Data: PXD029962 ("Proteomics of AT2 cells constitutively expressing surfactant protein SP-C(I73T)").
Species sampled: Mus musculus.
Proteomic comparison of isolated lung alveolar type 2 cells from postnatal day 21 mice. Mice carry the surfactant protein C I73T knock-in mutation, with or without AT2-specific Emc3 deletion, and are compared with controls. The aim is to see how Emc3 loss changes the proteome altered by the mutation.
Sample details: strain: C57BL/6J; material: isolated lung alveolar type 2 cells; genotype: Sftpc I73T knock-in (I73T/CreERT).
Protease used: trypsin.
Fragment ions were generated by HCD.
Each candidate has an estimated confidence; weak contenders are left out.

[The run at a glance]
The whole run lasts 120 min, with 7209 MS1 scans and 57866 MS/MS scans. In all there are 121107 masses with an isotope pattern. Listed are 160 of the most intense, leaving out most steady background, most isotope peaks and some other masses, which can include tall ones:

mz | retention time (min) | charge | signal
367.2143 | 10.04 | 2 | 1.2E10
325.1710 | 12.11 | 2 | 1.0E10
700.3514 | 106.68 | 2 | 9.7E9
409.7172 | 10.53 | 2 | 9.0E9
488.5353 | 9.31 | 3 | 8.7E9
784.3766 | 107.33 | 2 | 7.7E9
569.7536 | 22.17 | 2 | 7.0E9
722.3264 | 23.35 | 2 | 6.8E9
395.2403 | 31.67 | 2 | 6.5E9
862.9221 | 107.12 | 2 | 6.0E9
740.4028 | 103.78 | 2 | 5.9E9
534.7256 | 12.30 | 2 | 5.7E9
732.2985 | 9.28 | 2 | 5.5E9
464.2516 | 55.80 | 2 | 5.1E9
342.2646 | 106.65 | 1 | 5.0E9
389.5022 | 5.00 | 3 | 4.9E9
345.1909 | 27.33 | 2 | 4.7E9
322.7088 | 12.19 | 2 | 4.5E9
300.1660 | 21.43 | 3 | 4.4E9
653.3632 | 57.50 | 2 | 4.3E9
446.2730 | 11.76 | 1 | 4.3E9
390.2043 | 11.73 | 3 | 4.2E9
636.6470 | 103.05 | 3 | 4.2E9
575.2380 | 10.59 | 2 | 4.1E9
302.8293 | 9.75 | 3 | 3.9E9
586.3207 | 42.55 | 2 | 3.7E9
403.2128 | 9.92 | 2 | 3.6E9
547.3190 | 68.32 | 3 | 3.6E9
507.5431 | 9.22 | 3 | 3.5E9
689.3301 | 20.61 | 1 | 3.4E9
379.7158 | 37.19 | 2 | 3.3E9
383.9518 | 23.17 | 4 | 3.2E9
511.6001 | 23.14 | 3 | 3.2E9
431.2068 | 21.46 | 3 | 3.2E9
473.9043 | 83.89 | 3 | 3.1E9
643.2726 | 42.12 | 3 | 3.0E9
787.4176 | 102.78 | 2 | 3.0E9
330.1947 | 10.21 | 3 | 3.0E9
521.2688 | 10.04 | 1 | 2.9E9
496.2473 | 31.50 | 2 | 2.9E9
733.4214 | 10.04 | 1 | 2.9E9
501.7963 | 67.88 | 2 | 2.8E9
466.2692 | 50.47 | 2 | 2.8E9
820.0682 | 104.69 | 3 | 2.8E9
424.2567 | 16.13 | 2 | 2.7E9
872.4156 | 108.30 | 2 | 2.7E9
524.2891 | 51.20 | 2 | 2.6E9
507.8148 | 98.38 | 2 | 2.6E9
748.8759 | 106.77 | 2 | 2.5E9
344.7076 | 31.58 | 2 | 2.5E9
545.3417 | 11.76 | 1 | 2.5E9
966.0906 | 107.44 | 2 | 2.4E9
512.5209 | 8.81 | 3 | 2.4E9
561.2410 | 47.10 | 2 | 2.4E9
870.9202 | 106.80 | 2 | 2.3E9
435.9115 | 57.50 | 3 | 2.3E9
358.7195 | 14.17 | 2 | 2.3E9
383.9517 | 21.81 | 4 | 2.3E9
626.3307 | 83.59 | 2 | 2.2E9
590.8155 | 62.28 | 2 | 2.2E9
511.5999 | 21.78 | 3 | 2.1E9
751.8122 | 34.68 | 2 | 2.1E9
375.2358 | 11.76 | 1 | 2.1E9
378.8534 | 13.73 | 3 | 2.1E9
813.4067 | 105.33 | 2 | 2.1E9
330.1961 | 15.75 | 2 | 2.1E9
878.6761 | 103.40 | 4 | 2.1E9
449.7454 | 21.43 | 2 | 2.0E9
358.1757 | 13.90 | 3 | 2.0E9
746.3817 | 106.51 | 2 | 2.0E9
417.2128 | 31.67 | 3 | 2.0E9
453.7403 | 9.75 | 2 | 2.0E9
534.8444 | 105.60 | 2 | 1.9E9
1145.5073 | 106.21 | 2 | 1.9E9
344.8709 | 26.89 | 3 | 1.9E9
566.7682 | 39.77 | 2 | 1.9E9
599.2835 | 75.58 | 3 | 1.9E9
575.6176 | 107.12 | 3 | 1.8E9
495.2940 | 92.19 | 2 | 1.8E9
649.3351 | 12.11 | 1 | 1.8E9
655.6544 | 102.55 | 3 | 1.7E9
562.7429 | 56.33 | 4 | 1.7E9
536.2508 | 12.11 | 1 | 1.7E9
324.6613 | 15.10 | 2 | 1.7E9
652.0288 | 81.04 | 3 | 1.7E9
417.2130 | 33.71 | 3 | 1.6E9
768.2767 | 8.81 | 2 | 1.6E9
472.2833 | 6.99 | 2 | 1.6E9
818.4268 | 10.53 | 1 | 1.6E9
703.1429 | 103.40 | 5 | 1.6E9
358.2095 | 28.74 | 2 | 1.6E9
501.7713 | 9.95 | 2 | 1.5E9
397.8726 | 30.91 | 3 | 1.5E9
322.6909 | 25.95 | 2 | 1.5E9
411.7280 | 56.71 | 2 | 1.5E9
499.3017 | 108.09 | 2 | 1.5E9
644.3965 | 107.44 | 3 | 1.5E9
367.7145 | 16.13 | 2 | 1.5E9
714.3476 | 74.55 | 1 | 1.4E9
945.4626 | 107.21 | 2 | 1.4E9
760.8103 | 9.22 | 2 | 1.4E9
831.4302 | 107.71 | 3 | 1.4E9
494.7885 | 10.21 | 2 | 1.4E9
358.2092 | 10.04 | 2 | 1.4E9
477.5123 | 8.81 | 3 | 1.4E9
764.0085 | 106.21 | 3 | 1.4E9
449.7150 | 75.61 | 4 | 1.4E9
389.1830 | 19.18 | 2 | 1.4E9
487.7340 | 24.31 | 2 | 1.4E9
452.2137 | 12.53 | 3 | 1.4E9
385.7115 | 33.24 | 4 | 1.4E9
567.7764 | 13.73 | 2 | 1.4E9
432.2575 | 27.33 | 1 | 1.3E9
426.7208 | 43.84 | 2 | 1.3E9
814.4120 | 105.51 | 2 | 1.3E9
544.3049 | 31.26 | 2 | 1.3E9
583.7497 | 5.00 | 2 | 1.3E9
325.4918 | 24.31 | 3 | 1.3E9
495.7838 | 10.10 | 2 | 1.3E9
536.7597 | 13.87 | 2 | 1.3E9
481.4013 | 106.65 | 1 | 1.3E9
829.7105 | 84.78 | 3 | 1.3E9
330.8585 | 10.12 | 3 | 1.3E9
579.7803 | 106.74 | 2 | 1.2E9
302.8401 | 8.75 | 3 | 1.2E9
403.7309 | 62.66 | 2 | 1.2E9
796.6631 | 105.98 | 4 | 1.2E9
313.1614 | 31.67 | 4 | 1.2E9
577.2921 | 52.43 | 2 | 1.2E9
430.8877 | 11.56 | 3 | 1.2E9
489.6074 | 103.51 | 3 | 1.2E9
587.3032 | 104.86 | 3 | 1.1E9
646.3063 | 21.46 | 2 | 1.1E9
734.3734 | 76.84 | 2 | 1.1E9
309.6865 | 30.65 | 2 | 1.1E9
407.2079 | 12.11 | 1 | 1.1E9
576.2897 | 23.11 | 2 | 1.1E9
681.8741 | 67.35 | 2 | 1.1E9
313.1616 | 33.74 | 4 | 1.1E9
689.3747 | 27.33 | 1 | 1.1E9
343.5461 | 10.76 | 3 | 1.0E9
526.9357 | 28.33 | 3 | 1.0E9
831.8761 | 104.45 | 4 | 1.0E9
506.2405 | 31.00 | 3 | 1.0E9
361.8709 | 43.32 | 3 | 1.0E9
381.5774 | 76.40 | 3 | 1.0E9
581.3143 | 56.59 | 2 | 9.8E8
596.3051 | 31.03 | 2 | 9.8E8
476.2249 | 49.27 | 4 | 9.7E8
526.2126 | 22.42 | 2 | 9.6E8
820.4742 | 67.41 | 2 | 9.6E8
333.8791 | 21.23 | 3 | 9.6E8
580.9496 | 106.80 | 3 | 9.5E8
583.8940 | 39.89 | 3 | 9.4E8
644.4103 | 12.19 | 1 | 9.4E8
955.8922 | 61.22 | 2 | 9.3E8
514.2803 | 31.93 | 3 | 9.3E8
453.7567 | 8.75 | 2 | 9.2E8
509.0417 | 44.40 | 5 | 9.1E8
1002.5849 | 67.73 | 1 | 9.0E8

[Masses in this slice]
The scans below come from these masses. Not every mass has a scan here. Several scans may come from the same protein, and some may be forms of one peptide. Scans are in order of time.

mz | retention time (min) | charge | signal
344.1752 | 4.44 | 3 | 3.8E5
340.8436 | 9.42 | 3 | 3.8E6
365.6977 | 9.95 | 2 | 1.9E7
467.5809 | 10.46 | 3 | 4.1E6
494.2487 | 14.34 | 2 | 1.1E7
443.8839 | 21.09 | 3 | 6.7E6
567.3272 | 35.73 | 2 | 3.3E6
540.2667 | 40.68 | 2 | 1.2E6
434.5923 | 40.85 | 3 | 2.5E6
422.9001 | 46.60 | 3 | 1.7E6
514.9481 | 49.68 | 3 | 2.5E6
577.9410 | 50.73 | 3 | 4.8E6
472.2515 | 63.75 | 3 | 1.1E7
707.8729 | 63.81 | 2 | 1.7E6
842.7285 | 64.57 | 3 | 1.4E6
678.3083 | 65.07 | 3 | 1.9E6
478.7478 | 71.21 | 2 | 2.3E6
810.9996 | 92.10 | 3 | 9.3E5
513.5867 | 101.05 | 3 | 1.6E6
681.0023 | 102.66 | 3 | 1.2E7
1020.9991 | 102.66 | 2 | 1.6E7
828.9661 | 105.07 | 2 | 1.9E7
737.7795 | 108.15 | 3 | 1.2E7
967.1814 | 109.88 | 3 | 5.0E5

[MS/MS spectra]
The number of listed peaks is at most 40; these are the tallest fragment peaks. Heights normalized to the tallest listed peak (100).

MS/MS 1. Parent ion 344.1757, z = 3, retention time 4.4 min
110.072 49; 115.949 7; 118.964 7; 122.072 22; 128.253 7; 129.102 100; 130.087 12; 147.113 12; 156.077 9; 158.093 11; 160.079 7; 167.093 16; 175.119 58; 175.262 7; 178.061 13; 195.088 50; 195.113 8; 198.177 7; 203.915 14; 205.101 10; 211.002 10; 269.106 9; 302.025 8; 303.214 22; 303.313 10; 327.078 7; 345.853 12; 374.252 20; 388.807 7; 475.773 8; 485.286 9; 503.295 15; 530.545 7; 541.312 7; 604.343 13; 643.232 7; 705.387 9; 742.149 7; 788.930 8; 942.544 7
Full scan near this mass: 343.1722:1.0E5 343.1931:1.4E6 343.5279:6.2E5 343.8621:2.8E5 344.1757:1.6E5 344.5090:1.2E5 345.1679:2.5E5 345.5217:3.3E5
Interpretation: GHMTTEAKR, 0.99
Protein: Cell division cycle 5-like protein (Cdc5l, Q6A068)
Annotated peaks:
immonium H	110.072
y1-NH3	158.093
a2	167.093
y1	175.119
b2	195.088
HM internal	269.106
y2	303.214
y3	374.252
y4-H2O	485.286
y4	503.295
y5	604.343
y6	705.387

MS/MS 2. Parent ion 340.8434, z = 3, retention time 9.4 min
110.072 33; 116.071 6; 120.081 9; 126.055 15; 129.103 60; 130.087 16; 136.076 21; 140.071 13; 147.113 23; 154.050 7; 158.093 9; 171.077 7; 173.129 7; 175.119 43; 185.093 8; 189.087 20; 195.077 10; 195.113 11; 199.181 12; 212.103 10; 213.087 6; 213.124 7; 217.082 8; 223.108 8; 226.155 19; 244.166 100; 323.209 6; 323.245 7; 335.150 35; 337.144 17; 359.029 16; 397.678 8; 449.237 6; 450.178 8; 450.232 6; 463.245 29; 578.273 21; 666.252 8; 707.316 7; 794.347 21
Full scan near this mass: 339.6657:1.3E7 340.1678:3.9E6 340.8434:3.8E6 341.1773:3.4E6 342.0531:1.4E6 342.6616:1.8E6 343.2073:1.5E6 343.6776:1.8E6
Interpretation: IISEDC[Carbamidomethyl]RK, 0.99
Protein: 7-methylguanosine phosphate-specific 5'-nucleotidase (Nt5c3b, Q3UFY7)
Annotated peaks:
y1-H2O	129.103
y1-NH3	130.087
y1	147.113
a2	199.181
y6^2+	397.678
y3	463.245
y4	578.273
y5	707.316
y6	794.347

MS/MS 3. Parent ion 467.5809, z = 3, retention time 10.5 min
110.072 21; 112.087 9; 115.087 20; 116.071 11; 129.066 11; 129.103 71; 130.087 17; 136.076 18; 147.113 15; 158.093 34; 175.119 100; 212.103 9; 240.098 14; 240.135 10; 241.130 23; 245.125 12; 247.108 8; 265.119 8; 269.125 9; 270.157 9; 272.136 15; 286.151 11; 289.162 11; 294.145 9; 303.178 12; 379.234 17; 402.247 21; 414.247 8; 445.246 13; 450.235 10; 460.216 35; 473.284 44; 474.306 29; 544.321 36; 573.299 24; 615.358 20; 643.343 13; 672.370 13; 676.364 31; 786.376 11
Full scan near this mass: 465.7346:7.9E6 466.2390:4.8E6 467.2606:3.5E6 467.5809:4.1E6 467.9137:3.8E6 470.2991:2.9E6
Interpretation: REKAEGDAAALNR, 0.99
Protein: Tropomyosin alpha-4 chain (Tpm4, Q6IRU2)
Annotated peaks:
immonium R-NH3	112.087
y1-NH3	158.093
y1	175.119
b2-NH3	269.125
y2-NH3	272.136
b2	286.151
y2	289.162
y3	402.247
b3	414.247
y4	473.284
y5	544.321
y6	615.358
b7	786.376

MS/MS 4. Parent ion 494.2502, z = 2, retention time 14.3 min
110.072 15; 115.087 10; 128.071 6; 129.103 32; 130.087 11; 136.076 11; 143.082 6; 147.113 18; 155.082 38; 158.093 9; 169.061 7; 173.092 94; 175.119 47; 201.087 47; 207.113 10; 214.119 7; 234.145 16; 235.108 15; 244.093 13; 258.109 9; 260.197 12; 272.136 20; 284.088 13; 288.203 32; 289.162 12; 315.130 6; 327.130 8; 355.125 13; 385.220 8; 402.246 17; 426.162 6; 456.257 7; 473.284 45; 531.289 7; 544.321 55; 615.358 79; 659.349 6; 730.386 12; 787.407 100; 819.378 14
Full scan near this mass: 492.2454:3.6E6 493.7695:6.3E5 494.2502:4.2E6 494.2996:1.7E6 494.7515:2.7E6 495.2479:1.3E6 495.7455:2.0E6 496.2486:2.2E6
Compared with scan 3, the neutral mass is about 413.24 Da lighter. The peaks in common include scan 3's y1, y2, y3, y4, y5 and y6.
Interpretation: AEGDAAALNR, 0.99
Protein: Tropomyosin alpha-4 chain (Tpm4, Q6IRU2)
Annotated peaks:
AA-CO internal	115.087
AA internal	143.082
y1-NH3	158.093
a2	173.092
y1	175.119
b2	201.087
AAA internal	214.119
GDA internal	244.093
b3	258.109
y2-NH3	272.136
y2	289.162
GDAA internal	315.130
b4-H2O	355.125
y3-NH3	385.220
y3	402.246
b5-H2O	426.162
y4-NH3	456.257
y4	473.284
y5	544.321
y6	615.358
y7	730.386
y8	787.407

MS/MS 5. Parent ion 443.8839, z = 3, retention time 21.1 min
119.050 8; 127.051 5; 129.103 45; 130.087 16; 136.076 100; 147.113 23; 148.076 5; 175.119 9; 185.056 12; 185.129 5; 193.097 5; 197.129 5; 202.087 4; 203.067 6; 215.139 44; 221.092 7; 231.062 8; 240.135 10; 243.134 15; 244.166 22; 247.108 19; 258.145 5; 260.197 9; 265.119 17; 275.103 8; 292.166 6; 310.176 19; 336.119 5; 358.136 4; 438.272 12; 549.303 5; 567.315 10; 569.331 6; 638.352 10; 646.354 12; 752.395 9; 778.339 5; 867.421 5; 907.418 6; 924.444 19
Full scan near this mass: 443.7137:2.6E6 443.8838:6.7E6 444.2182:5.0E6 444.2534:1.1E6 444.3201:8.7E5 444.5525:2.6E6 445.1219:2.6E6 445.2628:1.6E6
Interpretation: LEYGDNAEKYK, 0.99
Protein: RNA transcription, translation and transport factor protein (RTRAF, Q9CQE8)
Annotated peaks:
y1-H2O	129.103
y1-NH3	130.087
immonium Y	136.076
y1	147.113
YG-CO internal	193.097
a2	215.139
YG internal	221.092
EK-H2O internal	240.135
b2	243.134
EK internal	258.145
y2-H2O	292.166
y2	310.176
YGD internal	336.119
GDNA internal	358.136
y3	438.272
y4-H2O	549.303
y4	567.315
y5	638.352
y6	752.395
y7	867.421
y8-NH3	907.418
y8	924.444

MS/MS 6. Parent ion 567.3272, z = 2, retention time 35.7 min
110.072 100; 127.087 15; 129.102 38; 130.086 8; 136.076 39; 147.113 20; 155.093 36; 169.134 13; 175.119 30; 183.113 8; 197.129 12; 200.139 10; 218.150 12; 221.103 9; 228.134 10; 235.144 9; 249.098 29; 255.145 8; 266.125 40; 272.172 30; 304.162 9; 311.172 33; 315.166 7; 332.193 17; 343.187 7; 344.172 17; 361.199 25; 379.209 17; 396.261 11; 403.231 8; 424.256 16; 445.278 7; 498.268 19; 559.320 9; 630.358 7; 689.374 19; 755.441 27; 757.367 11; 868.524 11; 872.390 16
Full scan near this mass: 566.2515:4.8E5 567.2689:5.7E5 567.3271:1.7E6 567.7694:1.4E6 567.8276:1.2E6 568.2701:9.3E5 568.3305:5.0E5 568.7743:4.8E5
Interpretation: HQLPVNINAK, 0.99
Protein: Ankyrin repeat domain-containing protein SOWAHC (Sowahc, Q8C0J6)
Annotated peaks:
immonium H	110.072
y1-H2O	129.102
y1-NH3	130.086
y1	147.113
PV-CO internal	169.134
PV internal	197.129
y2-H2O	200.139
y2	218.150
NI internal	228.134
b2-NH3	249.098
b2	266.125
PVN internal	311.172
y3-NH3	315.166
y3	332.193
b3-H2O	361.199
b3	379.209
LPVN internal	424.256
y4	445.278
y5	559.320
b6	689.374
y7	755.441
y8	868.524

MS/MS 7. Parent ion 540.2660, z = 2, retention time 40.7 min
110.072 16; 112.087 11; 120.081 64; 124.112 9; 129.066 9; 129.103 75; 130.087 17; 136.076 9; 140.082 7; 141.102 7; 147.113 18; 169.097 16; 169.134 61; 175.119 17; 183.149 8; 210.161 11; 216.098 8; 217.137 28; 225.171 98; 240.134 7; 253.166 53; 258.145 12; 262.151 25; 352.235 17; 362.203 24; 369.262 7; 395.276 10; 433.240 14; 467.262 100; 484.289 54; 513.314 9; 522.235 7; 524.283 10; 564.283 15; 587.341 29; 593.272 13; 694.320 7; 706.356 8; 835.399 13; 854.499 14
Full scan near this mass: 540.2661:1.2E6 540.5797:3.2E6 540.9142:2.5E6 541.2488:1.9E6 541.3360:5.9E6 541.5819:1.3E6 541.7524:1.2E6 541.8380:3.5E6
Interpretation: LMELAC[Carbamidomethyl]NTK, 0.90
Protein: Rab GTPase-activating protein 1 (Rabgap1, A2AWA9)
Annotated peaks:
y1-H2O	129.103
y1-NH3	130.087
y1	147.113
a2	217.137
y3	362.203
y4	522.235
y5	593.272
y6	706.356
y7	835.399

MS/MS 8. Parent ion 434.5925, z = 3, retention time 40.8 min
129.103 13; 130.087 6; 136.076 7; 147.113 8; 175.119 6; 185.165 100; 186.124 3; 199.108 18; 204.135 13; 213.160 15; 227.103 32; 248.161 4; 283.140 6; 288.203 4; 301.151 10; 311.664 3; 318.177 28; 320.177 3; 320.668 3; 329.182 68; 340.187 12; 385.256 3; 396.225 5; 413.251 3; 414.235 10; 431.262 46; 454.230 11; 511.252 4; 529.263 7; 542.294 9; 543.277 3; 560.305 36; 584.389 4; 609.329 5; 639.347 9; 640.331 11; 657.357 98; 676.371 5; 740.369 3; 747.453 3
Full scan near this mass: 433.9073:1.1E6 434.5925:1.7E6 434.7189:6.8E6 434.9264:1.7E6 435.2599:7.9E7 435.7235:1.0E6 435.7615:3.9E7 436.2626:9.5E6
Interpretation: IVQDVYAKPLR, 0.99
Protein: Epithelial cell transforming sequence 2 oncogene-like (Ect2l, A0A140LIP2)
Annotated peaks:
immonium Y	136.076
y1	175.119
a2	185.165
b2	213.160
y2	288.203
y3	385.256
y5	584.389
y6	747.453
Likely interfering peptide: VIPELNGK, charge 2, m/z 435.26; its peaks: y1 147.113, y2 204.135, y3 318.177, y4 431.262, y5 560.305, y6 657.357

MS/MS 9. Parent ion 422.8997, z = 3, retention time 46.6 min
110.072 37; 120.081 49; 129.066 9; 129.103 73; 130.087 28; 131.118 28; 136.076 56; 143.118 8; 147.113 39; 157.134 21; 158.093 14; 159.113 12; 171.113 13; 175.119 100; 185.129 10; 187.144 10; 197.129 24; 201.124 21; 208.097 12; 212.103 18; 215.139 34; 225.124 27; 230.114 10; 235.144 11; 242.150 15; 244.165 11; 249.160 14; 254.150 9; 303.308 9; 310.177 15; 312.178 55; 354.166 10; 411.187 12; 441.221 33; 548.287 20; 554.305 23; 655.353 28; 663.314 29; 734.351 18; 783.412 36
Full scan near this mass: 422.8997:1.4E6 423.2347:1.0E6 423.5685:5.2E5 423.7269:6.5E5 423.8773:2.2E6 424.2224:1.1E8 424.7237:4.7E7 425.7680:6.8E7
Interpretation: LQELGATLEHR, 0.99
Protein: Thiamine-triphosphatase (Thtpa, Q8JZL3)
Annotated peaks:
immonium H	110.072
y1-NH3	158.093
y1	175.119
GAT-H2O internal	212.103
b2-NH3	225.124
GAT internal	230.114
b2	242.150
y2	312.178
b3-NH3	354.166
y3	441.221
y4	554.305
y5	655.353
y7	783.412

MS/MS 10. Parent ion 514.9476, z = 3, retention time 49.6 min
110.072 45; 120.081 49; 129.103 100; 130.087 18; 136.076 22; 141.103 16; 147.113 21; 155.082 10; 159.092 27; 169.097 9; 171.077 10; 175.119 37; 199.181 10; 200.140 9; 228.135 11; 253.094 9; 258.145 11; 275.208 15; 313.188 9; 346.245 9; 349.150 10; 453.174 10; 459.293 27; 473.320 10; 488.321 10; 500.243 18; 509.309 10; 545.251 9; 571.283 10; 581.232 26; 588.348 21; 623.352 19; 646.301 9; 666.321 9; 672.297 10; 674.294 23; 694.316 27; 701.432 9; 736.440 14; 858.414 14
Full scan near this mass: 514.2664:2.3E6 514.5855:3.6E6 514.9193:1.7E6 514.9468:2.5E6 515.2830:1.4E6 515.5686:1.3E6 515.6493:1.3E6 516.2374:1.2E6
Interpretation: AEHDQLLLNYAKK, 0.99
Protein: Lamin-B1 (Lmnb1, P14733)
Annotated peaks:
immonium H	110.072
y1-H2O	129.103
y1-NH3	130.087
immonium Y	136.076
y1	147.113
y2	275.208
y3	346.245
NYA internal	349.150
b4	453.174
y4	509.309
b5	581.232
y5	623.352
a6	666.321
b6	694.316
y6	736.440

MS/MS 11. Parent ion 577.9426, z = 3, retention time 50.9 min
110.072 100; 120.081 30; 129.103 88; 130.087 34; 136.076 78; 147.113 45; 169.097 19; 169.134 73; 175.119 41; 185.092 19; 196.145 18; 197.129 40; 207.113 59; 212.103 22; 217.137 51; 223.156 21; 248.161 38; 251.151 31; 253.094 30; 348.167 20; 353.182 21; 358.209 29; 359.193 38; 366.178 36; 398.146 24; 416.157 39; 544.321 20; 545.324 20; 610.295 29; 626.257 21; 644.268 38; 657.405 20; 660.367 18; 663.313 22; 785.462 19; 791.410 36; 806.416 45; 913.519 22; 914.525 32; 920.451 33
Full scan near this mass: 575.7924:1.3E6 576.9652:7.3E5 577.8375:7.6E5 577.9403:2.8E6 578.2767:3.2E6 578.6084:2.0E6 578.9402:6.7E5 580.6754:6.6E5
Interpretation: YDHLDPAEMERVEK, 0.90
Protein: Heat shock 70 kDa protein 4L (Hspa4l, P48722)
Annotated peaks:
immonium H	110.072
y1-H2O	129.103
y1-NH3	130.087
immonium Y	136.076
y1	147.113
DHL internal	366.178
b3-H2O	398.146
b3	416.157
b5-H2O	626.257
b5	644.268
y5	660.367
y6	791.410
y7	920.451
Likely interfering peptide: QLQQLQQLR, charge 2, m/z 577.84; its peaks: y1 175.119, y4 544.321, y5 657.405, y6 785.462, y7 913.519

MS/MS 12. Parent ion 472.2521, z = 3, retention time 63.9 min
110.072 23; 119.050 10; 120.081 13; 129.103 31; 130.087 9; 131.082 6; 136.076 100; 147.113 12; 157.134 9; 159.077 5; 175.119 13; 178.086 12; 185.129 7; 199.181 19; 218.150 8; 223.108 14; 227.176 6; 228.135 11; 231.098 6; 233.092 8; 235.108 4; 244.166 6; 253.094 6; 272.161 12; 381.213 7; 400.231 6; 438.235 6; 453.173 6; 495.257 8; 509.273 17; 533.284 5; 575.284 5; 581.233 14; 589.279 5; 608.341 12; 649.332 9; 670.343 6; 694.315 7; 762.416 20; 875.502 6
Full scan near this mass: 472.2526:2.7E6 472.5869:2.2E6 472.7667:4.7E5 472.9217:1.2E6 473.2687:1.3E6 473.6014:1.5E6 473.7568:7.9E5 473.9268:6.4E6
Compared with scan 10, the neutral mass is about 128.09 Da lighter. Recurring here: that scan's b4, b5, b6 and y1. Moved by the same mass: scan 10's y4 to 381.213 (y3 here), y5 to 495.257 (y4 here), y6 to 608.341 (y5 here).
Interpretation: AEHDQLLLNYAK, 0.99
Protein: Lamin-B1 (Lmnb1, P14733)
Annotated peaks:
immonium H	110.072
y1-H2O	129.103
y1-NH3	130.087
immonium Y	136.076
y1	147.113
LL-CO internal	199.181
y2	218.150
LL internal	227.176
LN internal	228.135
YA internal	235.108
HD internal	253.094
y3	381.213
b4	453.173
y4	495.257
b5	581.233
y5	608.341
b6	694.315

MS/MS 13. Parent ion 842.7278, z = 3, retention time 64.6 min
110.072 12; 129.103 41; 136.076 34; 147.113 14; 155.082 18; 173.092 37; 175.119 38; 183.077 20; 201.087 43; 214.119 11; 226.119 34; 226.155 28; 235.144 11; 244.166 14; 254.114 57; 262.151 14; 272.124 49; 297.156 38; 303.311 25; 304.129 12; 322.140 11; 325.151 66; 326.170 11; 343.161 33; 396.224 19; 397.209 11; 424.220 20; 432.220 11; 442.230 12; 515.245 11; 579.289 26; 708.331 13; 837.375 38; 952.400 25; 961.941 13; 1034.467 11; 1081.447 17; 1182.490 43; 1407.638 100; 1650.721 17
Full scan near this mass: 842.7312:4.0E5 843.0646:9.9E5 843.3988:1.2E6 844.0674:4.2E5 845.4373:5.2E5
Interpretation: EAAAVYGTLNEPKTEDEEFQER, 0.99
Protein: Epithelial cell transforming sequence 2 oncogene-like (Ect2l, A0A140LIP2)
Annotated peaks:
immonium Y	136.076
a2	173.092
y1	175.119
b2-H2O	183.077
b2	201.087
AAA internal	214.119
PK internal	226.155
b3-H2O	254.114
b3	272.124
YGT-H2O internal	304.129
YGT internal	322.140
b4-H2O	325.151
b4	343.161
b5-H2O	424.220
y3	432.220
b5	442.230
y4	579.289
y5	708.331
y6	837.375
y7	952.400
y17-NH3^2+	1034.467
y8	1081.447
y9	1182.490
y11	1407.638
y13	1650.721

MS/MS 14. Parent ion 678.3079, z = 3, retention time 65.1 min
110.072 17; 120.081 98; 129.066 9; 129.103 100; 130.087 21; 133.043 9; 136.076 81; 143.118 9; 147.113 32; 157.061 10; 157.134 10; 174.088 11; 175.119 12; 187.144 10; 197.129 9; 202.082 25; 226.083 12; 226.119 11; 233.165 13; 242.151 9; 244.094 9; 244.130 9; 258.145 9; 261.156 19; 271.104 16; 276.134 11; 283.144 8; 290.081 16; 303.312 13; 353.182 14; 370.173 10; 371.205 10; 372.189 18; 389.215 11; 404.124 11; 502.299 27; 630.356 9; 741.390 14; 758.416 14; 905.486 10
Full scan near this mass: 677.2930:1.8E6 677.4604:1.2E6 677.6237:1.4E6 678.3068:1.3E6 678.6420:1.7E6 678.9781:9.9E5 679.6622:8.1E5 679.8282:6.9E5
Interpretation: NSSVC[Carbamidomethyl]ENSSYFQQLQNK, 0.99
Protein: 7-methylguanosine phosphate-specific 5'-nucleotidase (Nt5c3b, Q3UFY7)
Annotated peaks:
immonium F	120.081
y1-H2O	129.103
y1-NH3	130.087
immonium C(cam)	133.043
immonium Y	136.076
y1	147.113
a2	174.088
b2	202.082
EN-H2O internal	226.083
QL internal	242.151
EN internal	244.094
y2-NH3	244.130
y2	261.156
b3-H2O	271.104
FQ internal	276.134
C[Carbamidomethyl]E internal	290.081
b4-H2O	370.173
y3-H2O	371.205
y3-NH3	372.189
y3	389.215
C[Carbamidomethyl]EN internal	404.124
y4	502.299
y5	630.356
y6-NH3	741.390
y6	758.416
y7	905.486

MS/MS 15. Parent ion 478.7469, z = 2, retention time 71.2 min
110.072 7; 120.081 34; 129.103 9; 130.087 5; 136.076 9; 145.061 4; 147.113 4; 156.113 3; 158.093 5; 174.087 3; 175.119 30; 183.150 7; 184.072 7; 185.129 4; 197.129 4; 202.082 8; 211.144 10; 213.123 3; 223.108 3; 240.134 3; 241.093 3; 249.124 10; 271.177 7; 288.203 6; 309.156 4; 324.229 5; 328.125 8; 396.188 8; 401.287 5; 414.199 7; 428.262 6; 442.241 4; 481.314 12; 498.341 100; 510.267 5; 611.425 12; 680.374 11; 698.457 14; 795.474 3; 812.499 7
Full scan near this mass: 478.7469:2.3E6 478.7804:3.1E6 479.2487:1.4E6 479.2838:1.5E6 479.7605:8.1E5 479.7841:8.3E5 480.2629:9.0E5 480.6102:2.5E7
Interpretation: FEGLSTFR, 0.90
Protein: Stabilizer of axonemal microtubules 2 (Saxo2, Q8BQB6)
Annotated peaks:
immonium F	120.081
y1-NH3	158.093
y1	175.119
a2	249.124
y4	510.267
y6	680.374
Likely interfering peptide: GSNSLPLLR, charge 2, m/z 478.78; its peaks: b2 145.061, y2 288.203, y3 401.287, y4 498.341, y5 611.425, y6 698.457, y7 812.499

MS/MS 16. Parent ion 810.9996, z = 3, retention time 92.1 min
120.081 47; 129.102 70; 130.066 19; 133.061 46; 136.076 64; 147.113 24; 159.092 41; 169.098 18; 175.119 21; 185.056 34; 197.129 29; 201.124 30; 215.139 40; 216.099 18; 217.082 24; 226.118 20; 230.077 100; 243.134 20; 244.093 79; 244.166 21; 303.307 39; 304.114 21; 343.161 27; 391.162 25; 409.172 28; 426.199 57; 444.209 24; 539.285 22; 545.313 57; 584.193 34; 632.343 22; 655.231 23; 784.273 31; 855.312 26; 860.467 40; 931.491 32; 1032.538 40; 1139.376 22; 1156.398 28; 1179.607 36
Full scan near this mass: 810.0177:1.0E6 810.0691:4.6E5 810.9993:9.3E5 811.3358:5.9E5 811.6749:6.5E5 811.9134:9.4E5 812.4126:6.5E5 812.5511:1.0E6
Interpretation: DNLTLWTSDTQGDEAEAGEGGEN with a sodium ion in place of a proton (+21.982 Da) (unlocalised), 0.40
Protein: 14-3-3 protein zeta/delta (Ywhaz, P63101), if the peptide is right
Annotated peaks:
y1	133.061
immonium W	159.092
LT-H2O internal	197.129
LT internal	215.139
DT internal	217.082
b2	230.077
y2-H2O	244.093
TSD internal	304.114
b3	343.161
b4-H2O	426.199
b4	444.209
b5-H2O	539.285
y6	584.193
y7	655.231
y8	784.273
y9	855.312
y12-NH3	1139.376
y12	1156.398

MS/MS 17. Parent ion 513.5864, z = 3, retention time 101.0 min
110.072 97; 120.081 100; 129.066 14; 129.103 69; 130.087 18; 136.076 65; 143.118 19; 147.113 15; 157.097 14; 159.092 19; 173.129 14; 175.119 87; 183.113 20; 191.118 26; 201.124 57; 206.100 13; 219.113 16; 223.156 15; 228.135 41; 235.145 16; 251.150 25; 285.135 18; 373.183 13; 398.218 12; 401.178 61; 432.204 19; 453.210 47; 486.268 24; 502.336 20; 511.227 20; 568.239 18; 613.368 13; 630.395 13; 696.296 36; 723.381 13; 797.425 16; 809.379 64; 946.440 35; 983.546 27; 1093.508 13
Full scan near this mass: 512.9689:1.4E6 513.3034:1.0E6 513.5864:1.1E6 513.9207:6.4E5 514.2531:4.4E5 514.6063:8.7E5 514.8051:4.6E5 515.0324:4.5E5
Interpretation: AGVAFFHLQDYDR, 0.99
Protein: Tetratricopeptide repeat protein 9C (Ttc9c, Q810A3)
Annotated peaks:
immonium H	110.072
immonium F	120.081
b2	129.066
GV-CO internal	129.103
immonium Y	136.076
GV internal	157.097
y1	175.119
AF-CO internal	191.118
AF internal	219.113
HL-CO internal	223.156
b3	228.135
HL internal	251.150
FH internal	285.135
FHL internal	398.218
FFH internal	432.204
y3	453.210
y4	568.239
y5	696.296
y6	809.379
y7	946.440
y8	1093.508

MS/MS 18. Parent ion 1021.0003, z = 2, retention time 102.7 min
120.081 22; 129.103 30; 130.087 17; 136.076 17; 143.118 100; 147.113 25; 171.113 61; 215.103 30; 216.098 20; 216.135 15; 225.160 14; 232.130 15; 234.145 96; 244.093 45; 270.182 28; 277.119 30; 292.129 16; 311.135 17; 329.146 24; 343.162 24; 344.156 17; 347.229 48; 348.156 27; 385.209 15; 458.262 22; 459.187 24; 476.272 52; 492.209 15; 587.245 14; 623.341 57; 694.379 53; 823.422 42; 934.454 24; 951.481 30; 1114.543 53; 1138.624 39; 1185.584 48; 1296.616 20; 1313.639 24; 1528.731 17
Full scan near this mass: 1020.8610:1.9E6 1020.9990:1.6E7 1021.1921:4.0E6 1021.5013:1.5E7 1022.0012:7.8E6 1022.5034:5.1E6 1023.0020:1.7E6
Interpretation: GIVDQSQQAYQEAFEISK, 0.99
Protein: 14-3-3 protein zeta/delta (Ywhaz, P63101)
Annotated peaks:
immonium F	120.081
y1-H2O	129.103
y1-NH3	130.087
immonium Y	136.076
a2	143.118
y1	147.113
b2	171.113
VD internal	215.103
QS internal	216.098
y2-H2O	216.135
y2	234.145
DQ internal	244.093
b3	270.182
FE internal	277.119
YQ internal	292.129
QEA-H2O internal	311.135
QEA internal	329.146
VDQ internal	343.162
QSQ internal	344.156
y3	347.229
EAF internal	348.156
b4	385.209
y4-H2O	458.262
DQSQ internal	459.187
y4	476.272
AYQE internal	492.209
y5	623.341
y6	694.379
y7	823.422
y8-NH3	934.454
y8	951.481
y9	1114.543
y10	1185.584
y11-NH3	1296.616
y11	1313.639
y13	1528.731

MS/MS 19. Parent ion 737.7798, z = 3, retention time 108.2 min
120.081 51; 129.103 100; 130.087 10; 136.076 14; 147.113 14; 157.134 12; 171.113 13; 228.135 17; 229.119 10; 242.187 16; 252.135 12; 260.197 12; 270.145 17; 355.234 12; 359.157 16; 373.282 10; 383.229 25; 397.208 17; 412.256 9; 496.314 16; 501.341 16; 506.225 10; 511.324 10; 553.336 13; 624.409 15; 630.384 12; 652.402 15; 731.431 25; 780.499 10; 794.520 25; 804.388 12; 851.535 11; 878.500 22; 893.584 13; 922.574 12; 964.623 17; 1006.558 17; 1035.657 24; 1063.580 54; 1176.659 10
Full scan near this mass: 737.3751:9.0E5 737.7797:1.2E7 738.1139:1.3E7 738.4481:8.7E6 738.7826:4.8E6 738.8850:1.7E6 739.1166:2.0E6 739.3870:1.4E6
Interpretation: IKPTALIGVAAIGGAFTEQILK, 0.99
Protein: NADP-dependent malic enzyme (Me1, P06801)
Annotated peaks:
immonium F	120.081
y1-H2O	129.103
y1-NH3	130.087
y1	147.113
IG internal	171.113
GVA internal	228.135
b2	242.187
PTA-H2O internal	252.135
y2	260.197
PTA internal	270.145
QIL internal	355.234
TEQ internal	359.157
y3	373.282
PTAL internal	383.229
PTALI internal	496.314
y4	501.341
FTEQ internal	506.225
b5	511.324
PTALIG internal	553.336
b6	624.409
y5	630.384
y6	731.431
b8	794.520
y7	878.500
b9	893.584
b10	964.623
y9	1006.558
b11	1035.657
y10	1063.580
y11	1176.659

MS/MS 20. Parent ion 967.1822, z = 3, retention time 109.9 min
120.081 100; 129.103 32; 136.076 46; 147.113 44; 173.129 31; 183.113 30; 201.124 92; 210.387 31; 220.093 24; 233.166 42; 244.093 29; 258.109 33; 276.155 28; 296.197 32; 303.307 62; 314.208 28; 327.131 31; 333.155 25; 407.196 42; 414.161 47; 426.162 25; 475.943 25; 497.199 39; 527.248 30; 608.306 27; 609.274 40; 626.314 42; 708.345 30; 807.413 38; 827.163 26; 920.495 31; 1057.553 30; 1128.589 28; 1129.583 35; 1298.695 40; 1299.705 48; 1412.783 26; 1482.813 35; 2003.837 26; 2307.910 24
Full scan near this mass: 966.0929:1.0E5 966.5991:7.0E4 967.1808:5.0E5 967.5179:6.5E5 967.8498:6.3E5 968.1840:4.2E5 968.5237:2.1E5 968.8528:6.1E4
Interpretation: LSDQTVLFQGAGEAALGIAHLVVMAMEK, 0.90
Protein: NADP-dependent malic enzyme (Me1, P06801)
Annotated peaks:
immonium F	120.081
y1-H2O	129.103
y1	147.113
a2	173.129
b2-H2O	183.113
b2	201.124
DQ internal	244.093
AGE internal	258.109
y2	276.155
TVL-H2O internal	296.197
TVL internal	314.208
FQG internal	333.155
y3	407.196
b5-H2O	527.248
y5	609.274
b6-H2O	626.314
y6	708.345
y7	807.413
y8	920.495
y9	1057.553
y10	1128.589
y10 isotope	1129.583
y12	1298.695
y12 isotope	1299.705
y14	1482.813

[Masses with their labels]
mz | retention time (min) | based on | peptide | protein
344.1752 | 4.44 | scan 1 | GHMTTEAKR | Cdc5l
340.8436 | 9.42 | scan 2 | IISEDC[Carbamidomethyl]RK | Nt5c3b
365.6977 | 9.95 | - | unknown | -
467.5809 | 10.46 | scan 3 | REKAEGDAAALNR | Tpm4
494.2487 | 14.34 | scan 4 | AEGDAAALNR | Tpm4
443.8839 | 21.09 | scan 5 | LEYGDNAEKYK | RTRAF
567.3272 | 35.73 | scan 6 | HQLPVNINAK | Sowahc
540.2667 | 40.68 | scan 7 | LMELAC[Carbamidomethyl]NTK | Rabgap1
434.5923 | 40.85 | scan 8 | IVQDVYAKPLR | Ect2l
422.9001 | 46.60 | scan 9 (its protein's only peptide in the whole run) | LQELGATLEHR | Thtpa (rests on one peptide)
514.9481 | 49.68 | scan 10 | AEHDQLLLNYAKK | Lmnb1
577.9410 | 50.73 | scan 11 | YDHLDPAEMERVEK | Hspa4l
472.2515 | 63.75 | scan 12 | AEHDQLLLNYAK | Lmnb1
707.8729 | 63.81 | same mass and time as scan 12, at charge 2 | AEHDQLLLNYAK | Lmnb1
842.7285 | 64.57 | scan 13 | EAAAVYGTLNEPKTEDEEFQER | Ect2l
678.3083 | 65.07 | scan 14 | NSSVC[Carbamidomethyl]ENSSYFQQLQNK | Nt5c3b
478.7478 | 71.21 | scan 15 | FEGLSTFR | Saxo2
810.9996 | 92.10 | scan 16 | DNLTLWTSDTQGDEAEAGEGGEN with a sodium ion in place of a proton (+21.982 Da) (unlocalised) (only a guess) | Ywhaz, if the peptide is right
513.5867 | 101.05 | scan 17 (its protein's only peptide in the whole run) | AGVAFFHLQDYDR | Ttc9c (rests on one peptide)
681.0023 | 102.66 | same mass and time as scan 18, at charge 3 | GIVDQSQQAYQEAFEISK | Ywhaz
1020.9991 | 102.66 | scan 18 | GIVDQSQQAYQEAFEISK | Ywhaz
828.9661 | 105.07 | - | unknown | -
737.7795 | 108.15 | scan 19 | IKPTALIGVAAIGGAFTEQILK | Me1
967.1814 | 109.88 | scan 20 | LSDQTVLFQGAGEAALGIAHLVVMAMEK | Me1

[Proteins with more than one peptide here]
- Scans 2 and 14: 2 peptides of 7-methylguanosine phosphate-specific 5'-nucleotidase (Nt5c3b, Q3UFY7). These scans cover residues 68-75 and 206-222 of its 300 residues.
- Scans 3 and 4: 2 peptides of Tropomyosin alpha-4 chain (Tpm4, Q6IRU2). These scans cover residues 42-54 of its 248 residues.
- Scans 8 and 13: 2 peptides of Epithelial cell transforming sequence 2 oncogene-like (Ect2l, A0A140LIP2). These scans cover residues 171-192 and 637-647 of its 953 residues.
- Scans 10 and 12: 2 peptides of Lamin-B1 (Lmnb1, P14733). These scans cover residues 113-125 of its 588 residues.
- Scans 19 and 20: 2 peptides of NADP-dependent malic enzyme (Me1, P06801). These scans cover residues 292-319 and 371-392 of its 572 residues.